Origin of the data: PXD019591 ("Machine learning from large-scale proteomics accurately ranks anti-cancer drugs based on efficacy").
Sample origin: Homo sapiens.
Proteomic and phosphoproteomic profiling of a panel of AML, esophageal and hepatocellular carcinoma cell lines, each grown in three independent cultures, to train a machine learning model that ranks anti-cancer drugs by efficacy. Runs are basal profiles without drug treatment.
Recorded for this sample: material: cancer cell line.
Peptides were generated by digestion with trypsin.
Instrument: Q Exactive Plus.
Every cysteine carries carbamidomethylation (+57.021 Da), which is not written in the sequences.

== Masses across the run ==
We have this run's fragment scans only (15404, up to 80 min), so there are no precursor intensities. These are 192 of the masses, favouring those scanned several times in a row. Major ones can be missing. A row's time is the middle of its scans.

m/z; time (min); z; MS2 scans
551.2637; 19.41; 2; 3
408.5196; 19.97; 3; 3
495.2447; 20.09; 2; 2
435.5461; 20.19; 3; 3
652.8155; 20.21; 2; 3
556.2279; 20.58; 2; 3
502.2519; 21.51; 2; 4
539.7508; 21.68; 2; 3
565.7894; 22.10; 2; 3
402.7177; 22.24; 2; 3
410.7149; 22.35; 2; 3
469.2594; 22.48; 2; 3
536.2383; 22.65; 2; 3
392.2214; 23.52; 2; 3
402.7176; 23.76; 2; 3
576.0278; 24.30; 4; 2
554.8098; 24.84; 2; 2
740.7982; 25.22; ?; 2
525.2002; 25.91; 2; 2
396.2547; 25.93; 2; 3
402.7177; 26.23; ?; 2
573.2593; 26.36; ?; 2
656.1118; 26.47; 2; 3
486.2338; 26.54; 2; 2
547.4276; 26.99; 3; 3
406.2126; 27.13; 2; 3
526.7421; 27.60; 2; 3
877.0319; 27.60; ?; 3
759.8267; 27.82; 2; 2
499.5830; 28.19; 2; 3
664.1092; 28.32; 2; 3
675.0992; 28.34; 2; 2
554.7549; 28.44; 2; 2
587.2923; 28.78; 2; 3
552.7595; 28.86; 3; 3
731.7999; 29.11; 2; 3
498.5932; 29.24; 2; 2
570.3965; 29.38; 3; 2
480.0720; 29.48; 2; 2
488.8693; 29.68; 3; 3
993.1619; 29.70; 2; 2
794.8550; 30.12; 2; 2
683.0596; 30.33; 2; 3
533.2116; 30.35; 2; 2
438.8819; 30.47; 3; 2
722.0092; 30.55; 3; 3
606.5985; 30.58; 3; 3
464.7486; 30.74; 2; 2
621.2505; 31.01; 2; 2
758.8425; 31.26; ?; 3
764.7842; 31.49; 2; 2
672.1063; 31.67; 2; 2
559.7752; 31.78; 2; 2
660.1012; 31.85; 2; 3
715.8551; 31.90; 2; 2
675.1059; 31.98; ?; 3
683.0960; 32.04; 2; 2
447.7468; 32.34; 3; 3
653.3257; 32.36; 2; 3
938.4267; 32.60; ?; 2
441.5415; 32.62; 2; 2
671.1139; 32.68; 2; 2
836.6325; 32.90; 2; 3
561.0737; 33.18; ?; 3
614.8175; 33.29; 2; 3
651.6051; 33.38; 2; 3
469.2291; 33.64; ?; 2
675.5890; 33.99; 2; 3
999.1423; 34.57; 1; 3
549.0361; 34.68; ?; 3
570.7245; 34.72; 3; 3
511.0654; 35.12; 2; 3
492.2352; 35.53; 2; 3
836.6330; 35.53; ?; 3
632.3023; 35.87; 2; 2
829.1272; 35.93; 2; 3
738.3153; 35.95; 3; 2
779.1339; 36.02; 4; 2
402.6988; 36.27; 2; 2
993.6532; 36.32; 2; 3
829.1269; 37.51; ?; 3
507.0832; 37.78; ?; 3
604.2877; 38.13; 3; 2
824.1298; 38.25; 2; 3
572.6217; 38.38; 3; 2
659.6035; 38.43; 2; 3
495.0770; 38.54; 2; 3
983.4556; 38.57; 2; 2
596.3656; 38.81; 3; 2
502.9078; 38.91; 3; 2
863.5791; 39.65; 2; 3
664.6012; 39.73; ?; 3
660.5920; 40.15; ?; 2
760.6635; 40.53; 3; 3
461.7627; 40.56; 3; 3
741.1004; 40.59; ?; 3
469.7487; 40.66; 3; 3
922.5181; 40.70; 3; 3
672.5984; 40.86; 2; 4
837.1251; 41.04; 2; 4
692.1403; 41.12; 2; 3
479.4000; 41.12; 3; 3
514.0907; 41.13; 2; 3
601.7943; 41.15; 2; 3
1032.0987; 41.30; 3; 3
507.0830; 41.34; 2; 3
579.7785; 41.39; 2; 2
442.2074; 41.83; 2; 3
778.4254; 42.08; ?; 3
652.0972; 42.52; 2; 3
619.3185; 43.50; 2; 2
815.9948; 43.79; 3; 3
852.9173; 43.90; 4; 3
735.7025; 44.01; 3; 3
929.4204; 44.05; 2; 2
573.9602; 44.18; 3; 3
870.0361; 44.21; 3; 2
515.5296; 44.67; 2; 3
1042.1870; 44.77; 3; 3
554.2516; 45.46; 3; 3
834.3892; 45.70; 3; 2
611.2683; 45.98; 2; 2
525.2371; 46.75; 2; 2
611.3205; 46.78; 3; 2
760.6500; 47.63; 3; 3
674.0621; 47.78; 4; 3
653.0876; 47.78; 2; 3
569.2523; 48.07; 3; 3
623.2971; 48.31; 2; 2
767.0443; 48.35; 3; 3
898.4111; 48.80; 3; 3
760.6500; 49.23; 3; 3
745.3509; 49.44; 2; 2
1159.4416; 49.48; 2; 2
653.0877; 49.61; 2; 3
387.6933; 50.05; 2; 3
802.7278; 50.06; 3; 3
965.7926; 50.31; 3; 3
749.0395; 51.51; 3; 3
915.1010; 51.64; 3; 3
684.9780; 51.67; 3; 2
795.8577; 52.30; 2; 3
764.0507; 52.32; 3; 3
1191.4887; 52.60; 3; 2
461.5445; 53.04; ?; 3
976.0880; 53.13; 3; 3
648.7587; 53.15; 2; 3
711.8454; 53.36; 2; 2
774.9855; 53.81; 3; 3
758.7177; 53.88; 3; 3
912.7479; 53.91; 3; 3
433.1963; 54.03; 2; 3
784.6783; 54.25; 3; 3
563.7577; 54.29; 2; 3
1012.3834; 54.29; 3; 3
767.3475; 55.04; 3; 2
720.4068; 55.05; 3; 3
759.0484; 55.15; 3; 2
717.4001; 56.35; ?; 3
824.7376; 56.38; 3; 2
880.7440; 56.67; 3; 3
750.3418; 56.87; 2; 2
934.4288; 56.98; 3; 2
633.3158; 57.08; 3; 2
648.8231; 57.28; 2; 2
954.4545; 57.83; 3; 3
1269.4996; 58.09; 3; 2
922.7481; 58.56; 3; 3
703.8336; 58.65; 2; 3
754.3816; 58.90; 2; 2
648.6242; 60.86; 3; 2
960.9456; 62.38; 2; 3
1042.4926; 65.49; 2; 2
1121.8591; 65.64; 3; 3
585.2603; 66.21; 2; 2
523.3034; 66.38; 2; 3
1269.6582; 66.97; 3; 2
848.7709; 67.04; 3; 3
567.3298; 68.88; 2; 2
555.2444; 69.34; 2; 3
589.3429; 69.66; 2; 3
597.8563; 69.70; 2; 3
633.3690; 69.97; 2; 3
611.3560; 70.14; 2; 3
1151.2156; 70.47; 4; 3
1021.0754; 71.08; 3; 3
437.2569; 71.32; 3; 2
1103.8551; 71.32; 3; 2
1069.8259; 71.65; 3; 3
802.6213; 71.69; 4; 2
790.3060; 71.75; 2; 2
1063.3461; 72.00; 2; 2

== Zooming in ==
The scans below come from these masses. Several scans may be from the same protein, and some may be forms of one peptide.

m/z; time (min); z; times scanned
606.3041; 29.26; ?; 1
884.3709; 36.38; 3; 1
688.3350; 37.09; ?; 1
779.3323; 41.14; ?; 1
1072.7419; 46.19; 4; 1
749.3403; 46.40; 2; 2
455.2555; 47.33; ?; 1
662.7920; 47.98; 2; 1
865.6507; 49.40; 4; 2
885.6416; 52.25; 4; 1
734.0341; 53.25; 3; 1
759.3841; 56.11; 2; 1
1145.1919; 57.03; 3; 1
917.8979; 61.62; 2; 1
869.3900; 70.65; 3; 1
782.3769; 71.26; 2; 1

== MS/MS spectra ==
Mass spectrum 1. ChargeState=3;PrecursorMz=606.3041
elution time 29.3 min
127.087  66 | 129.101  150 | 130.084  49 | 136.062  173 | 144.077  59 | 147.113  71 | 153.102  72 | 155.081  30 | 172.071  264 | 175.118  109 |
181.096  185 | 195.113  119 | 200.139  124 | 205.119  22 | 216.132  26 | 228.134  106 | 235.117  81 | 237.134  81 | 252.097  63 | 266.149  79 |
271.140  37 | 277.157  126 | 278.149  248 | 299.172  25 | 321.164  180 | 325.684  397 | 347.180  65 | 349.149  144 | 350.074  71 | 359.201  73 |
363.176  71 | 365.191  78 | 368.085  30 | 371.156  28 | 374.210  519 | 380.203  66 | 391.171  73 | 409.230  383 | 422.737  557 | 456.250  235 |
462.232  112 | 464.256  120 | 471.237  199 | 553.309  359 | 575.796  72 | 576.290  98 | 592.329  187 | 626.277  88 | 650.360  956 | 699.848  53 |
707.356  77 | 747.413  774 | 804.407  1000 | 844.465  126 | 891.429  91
Best hit: KDTWT(+79.97)KVDIPSPPPR (confidence 0.35); alternatively KDT(+79.97)WTKVDIPSPPPR (confidence 0.20)
The peaks do not settle the modification site.
From: Kelch domain-containing protein 4 (KLHDC4, Q8TBB5), if the peptide is right
Peaks accounted for, assuming the first: y1 (175.118) | y5 (553.309) | y5 2+ (277.157) | y6 (650.360) | y6 2+ (325.684) | a2 (216.132)

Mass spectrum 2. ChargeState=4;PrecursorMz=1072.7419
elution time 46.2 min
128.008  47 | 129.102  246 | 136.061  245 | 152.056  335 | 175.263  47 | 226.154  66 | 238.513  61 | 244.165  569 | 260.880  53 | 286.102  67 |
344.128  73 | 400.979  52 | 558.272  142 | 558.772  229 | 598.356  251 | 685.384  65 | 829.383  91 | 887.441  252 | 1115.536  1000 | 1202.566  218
Best hit: none found

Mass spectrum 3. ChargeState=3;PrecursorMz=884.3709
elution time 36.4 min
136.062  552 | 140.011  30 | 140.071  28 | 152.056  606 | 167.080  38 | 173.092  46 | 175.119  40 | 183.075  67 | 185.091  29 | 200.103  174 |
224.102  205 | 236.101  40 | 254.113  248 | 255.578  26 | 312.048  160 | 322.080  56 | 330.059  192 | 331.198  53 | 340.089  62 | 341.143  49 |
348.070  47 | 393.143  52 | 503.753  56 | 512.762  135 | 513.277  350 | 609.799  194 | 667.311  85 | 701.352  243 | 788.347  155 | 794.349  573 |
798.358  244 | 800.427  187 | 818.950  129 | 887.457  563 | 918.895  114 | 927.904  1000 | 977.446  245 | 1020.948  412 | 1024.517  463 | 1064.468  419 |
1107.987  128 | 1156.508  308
Best hit: ATS(+79.97)PSSSVSGDFDDGHHSVSTPGPSR (confidence 0.98)
From: Protein polybromo-1 (PBRM1, Q86U86)
Peaks accounted for: y1 (175.119) | y5 (513.277) | y7 (701.352) | y8 (800.427) | y9 (887.457) | y10 (1024.517) | y10 2+ (512.762) | y12 2+ (609.799) | y13 2+ (667.311) | y15 2+ (798.358) | y18 2+ (927.904) | y19 2+ (977.446) | y20 2+ (1020.948) | y21 2+ (1064.468) | y22 2+ (1107.987) | y23 2+ (1156.508) | b2 (173.092) | b3 (340.089) | y4-NH3 2+ (200.103) | y10-H2O 2+ (503.753) | y18-H2O 2+ (918.895) | b3-H2O (322.080) | internal-PS-H2O (167.080) | internal-PS (185.091)

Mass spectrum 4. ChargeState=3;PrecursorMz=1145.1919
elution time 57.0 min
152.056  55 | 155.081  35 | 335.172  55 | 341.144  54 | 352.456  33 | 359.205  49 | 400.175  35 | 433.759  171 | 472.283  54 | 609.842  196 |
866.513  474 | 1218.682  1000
Best hit: TSSDSALHTSVM(+15.99)NPS(+79.97)PQDTYPGPTPPSILPSR (confidence 0.25); alternatively TSS(+79.97)DSALHTSVM(+15.99)NPSPQDTYPGPTPPSILPSR (confidence 0.05); alternatively TSSDS(+79.97)ALHTSVM(+15.99)NPSPQDTYPGPTPPSILPSR (confidence 0.05); alternatively TSSDSALHTS(+79.97)VM(+15.99)NPSPQDTYPGPTPPSILPSR (confidence 0.05)
The peaks do not settle the modification site.
From: CREB-regulated transcription coactivator 2 (CRTC2, Q53ET0), if the peptide is right
Peaks accounted for, assuming the first: y3 (359.205) | y4 (472.283) | y8 (866.513) | y8 2+ (433.759) | y12 (1218.682) | y12 2+ (609.842) | b8 2+ (400.175) | internal-PG (155.081) | internal-PQD (341.144)

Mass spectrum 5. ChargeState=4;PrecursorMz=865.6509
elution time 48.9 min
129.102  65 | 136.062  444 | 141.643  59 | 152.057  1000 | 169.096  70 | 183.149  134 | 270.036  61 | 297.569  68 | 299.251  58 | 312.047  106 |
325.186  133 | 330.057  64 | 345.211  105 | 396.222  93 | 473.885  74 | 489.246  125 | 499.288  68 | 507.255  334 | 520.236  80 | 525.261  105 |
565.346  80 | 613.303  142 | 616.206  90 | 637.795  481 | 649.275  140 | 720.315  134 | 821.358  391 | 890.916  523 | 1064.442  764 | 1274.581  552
Best hit: APVS(+79.97)STESVIQSNTPTPPPSQPLNETAEEESR (confidence 0.20); alternatively APVSSTESVIQSNT(+79.97)PTPPPSQPLNETAEEESR (confidence 0.15); alternatively APVSS(+79.97)TESVIQSNTPTPPPSQPLNETAEEESR (confidence 0.15); alternatively APVSSTES(+79.97)VIQSNTPTPPPSQPLNETAEEESR (confidence 0.15)
The peaks do not settle the modification site.
From: Echinoderm microtubule-associated protein-like 4 (EML4, Q9HC35), if the peptide is right
Peaks accounted for, assuming the first: y4 (520.236) | y5 (649.275) | y6 (720.315) | y7 (821.358) | y9 (1064.442) | y11 (1274.581) | y11 2+ (637.795) | y16 2+ (890.916) | b2 (169.096) | b6-H3PO4 (525.261) | internal-PLN (325.186) | internal-PPPSQ (507.255)

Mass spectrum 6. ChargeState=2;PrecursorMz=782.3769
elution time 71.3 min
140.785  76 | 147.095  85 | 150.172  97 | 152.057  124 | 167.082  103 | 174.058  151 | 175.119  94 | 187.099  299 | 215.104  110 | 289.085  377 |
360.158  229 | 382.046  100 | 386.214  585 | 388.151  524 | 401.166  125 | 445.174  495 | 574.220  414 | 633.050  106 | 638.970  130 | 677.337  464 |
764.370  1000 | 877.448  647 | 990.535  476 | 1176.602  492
Best hit: (+42.01)-MDVGELLSYQPNR (confidence 0.99)
From: Beta-catenin-like protein 1 (CTNNBL1, Q8WYA6)
Peaks accounted for: y1 (175.119) | y3 (386.214) | y5 (677.337) | y6 (764.370) | y7 (877.448) | y8 (990.535) | y10 (1176.602) | b1 (174.058) | b2 (289.085) | b3 (388.151) | b4 (445.174) | b5 (574.220) | a3 (360.158) | internal-DV (215.104) | internal-DVGE (401.166)

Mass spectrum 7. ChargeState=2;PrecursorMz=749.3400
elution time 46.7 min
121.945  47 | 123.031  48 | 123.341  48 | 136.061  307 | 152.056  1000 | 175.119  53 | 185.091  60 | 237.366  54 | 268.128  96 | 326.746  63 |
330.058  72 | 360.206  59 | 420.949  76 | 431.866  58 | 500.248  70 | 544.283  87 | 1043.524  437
Best hit: SPTAPSVFS(+79.97)PTGNR (confidence 0.75); alternatively SPTAPS(+79.97)VFSPTGNR (confidence 0.15)
The peaks do not settle the modification site.
From: Negative elongation factor A (NELFA, Q9H3P2)
Peaks accounted for, assuming the first: y1 (175.119) | y5 (544.283) | b2 (185.091) | y10-H3PO4 (1043.524) | b3-H2O (268.128)

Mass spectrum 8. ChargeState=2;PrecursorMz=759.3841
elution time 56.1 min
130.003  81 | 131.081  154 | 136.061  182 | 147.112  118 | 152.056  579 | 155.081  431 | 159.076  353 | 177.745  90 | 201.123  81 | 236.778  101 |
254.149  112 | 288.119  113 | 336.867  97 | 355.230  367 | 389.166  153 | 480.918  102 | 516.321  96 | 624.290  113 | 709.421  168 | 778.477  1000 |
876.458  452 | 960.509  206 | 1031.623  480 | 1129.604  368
Best hit: SAETPGVPS(+79.97)PIAALK (confidence 0.90)
From: Interferon regulatory factor 2-binding protein 1 (IRF2BP1, Q8IU81)
Peaks accounted for: y1 (147.112) | y8 (876.458) | y11 (1129.604) | b2 (159.076) | b3 (288.119) | b4 (389.166) | y8-H3PO4 (778.477) | y11-H3PO4 (1031.623) | y11-H3PO4 2+ (516.321) | b7-H2O (624.290) | a2 (131.081) | internal-PG (155.081) | internal-PGV (254.149)

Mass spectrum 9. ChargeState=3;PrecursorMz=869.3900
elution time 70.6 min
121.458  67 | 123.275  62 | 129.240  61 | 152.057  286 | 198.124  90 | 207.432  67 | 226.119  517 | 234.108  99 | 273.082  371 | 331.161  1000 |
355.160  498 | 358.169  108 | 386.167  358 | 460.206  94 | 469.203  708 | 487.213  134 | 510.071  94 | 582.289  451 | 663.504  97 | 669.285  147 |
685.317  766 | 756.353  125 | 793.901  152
Best hit: none found

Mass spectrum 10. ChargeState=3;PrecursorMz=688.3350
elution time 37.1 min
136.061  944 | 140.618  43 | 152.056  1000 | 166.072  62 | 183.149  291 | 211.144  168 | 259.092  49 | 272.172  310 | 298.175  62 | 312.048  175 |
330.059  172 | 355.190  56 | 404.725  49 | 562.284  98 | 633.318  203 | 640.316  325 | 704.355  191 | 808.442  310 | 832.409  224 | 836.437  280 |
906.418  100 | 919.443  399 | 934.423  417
Best hit: NNSRVS(+79.97)PVPLSGAAAGTEQK (confidence 0.75); alternatively NNS(+79.97)RVSPVPLSGAAAGTEQK (confidence 0.15)
The peaks do not settle the modification site.
From: Zinc finger protein 462 (ZNF462, Q96JM2)
Peaks accounted for, assuming the first: y5 (562.284) | y6 (633.318) | y7 (704.355) | y9 (832.409) | y10 (919.443) | b8 (934.423) | b6-H3PO4 (640.316) | b8-H3PO4 (836.437) | a8 (906.418) | internal-PLS (298.175)

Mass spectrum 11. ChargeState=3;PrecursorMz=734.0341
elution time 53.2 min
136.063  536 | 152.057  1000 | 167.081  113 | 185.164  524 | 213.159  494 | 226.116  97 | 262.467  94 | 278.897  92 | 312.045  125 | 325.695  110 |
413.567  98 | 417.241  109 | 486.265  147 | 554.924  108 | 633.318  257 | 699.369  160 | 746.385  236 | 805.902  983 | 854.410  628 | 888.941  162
Best hit: VIIPS(+79.97)PPKDDSPQLSEELR (confidence 0.90)
From: Zinc finger protein 462 (ZNF462, Q96JM2)
Peaks accounted for: y3 (417.241) | y5 (633.318) | y14 2+ (805.902) | b2 (213.159) | y16-H3PO4 2+ (888.941) | a2 (185.164) | internal-PQ (226.116)

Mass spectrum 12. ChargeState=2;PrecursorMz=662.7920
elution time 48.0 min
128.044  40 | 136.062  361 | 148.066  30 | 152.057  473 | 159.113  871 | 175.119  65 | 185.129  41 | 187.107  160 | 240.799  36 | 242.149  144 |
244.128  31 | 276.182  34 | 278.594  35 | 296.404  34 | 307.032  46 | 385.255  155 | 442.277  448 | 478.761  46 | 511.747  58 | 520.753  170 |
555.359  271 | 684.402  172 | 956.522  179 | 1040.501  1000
Best hit: SVGS(+79.97)DDELGPIR (confidence 0.99)
From: Rho GTPase-activating protein 35 (ARHGAP35, Q9NRY4)
Peaks accounted for: y1 (175.119) | y3 (385.255) | y4 (442.277) | y5 (555.359) | y6 (684.402) | b2 (187.107) | b3 (244.128) | y10-H3PO4 (1040.501) | y10-H3PO4 2+ (520.753) | a2 (159.113)

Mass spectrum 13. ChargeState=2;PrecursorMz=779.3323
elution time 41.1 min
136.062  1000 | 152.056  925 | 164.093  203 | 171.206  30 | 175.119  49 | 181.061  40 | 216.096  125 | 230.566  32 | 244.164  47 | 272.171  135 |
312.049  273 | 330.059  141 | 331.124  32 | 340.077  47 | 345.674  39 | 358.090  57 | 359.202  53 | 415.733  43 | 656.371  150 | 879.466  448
Best hit: SQDSYPGS(+79.97)PSLSPR (confidence 0.95)
From: Ran-binding protein 10 (RANBP10, Q6VN20)
Peaks accounted for: y1 (175.119) | y2 (272.171) | y3 (359.202) | y6 (656.371) | b2 (216.096) | b3 (331.124) | y9-H3PO4 (879.466)

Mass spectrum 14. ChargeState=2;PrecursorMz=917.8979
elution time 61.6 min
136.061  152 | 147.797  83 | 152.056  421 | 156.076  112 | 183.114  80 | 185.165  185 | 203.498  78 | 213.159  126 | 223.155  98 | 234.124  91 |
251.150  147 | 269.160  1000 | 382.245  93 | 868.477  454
Best hit: LVS(+79.97)FHDDSDEDLLHI (confidence 0.30); alternatively LVSFHDDS(+79.97)DEDLLHI (confidence 0.25)
The peaks do not settle the modification site.
From: Cation-independent mannose-6-phosphate receptor (IGF2R, P11717), if the peptide is right
Peaks accounted for, assuming the first: y2 (269.160) | y3 (382.245) | b2 (213.159) | y2-H2O (251.150) | a2 (185.165)

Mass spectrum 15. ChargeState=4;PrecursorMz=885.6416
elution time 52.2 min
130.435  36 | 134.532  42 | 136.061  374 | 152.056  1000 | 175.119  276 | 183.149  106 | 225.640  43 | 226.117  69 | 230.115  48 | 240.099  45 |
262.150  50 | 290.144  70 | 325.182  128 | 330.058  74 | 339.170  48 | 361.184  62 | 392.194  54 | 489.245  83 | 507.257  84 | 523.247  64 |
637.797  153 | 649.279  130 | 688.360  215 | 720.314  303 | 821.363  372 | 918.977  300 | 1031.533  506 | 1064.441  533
Best hit: unassigned

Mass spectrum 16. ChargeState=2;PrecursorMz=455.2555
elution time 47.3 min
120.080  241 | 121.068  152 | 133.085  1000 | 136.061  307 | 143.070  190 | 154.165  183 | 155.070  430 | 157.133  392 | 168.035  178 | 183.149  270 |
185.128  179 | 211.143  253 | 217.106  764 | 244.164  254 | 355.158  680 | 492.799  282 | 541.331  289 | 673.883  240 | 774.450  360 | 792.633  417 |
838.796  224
Best hit: AEAPLPSPK (confidence 0.40)
From: Neuroblast differentiation-associated protein AHNAK (AHNAK, Q09666), if the peptide is right
Peaks accounted for: y2 (244.164) | y5 (541.331)

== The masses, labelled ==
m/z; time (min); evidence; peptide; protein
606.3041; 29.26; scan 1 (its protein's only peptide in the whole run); KDTWT(+79.97)KVDIPSPPPR (only a guess); KLHDC4, if the peptide is right (rests on one peptide)
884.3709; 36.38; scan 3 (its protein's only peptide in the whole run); ATS(+79.97)PSSSVSGDFDDGHHSVSTPGPSR; PBRM1 (rests on one peptide)
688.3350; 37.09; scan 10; NNSRVS(+79.97)PVPLSGAAAGTEQK (site uncertain); ZNF462
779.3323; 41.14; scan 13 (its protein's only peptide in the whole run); SQDSYPGS(+79.97)PSLSPR; RANBP10 (rests on one peptide)
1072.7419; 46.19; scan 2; unlabelled; -
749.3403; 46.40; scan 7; SPTAPSVFS(+79.97)PTGNR (site uncertain); NELFA
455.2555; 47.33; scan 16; AEAPLPSPK (only a guess); AHNAK, if the peptide is right
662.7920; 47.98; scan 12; SVGS(+79.97)DDELGPIR; ARHGAP35
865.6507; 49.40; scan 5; APVS(+79.97)STESVIQSNTPTPPPSQPLNETAEEESR (only a guess); EML4, if the peptide is right
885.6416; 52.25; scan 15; unlabelled; -
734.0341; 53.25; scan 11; VIIPS(+79.97)PPKDDSPQLSEELR; ZNF462
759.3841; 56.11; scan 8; SAETPGVPS(+79.97)PIAALK; IRF2BP1
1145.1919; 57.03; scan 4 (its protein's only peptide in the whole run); TSSDSALHTSVM(+15.99)NPS(+79.97)PQDTYPGPTPPSILPSR (only a guess); CRTC2, if the peptide is right (rests on one peptide)
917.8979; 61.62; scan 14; LVS(+79.97)FHDDSDEDLLHI (only a guess); IGF2R, if the peptide is right
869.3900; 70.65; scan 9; unlabelled; -
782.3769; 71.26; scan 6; (+42.01)-MDVGELLSYQPNR; CTNNBL1

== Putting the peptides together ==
- Scans 10 and 11: 2 peptides of Zinc finger protein 462 (ZNF462, Q96JM2). These scans cover residues 1743-1761 and 2167-2186 of its 2506 residues.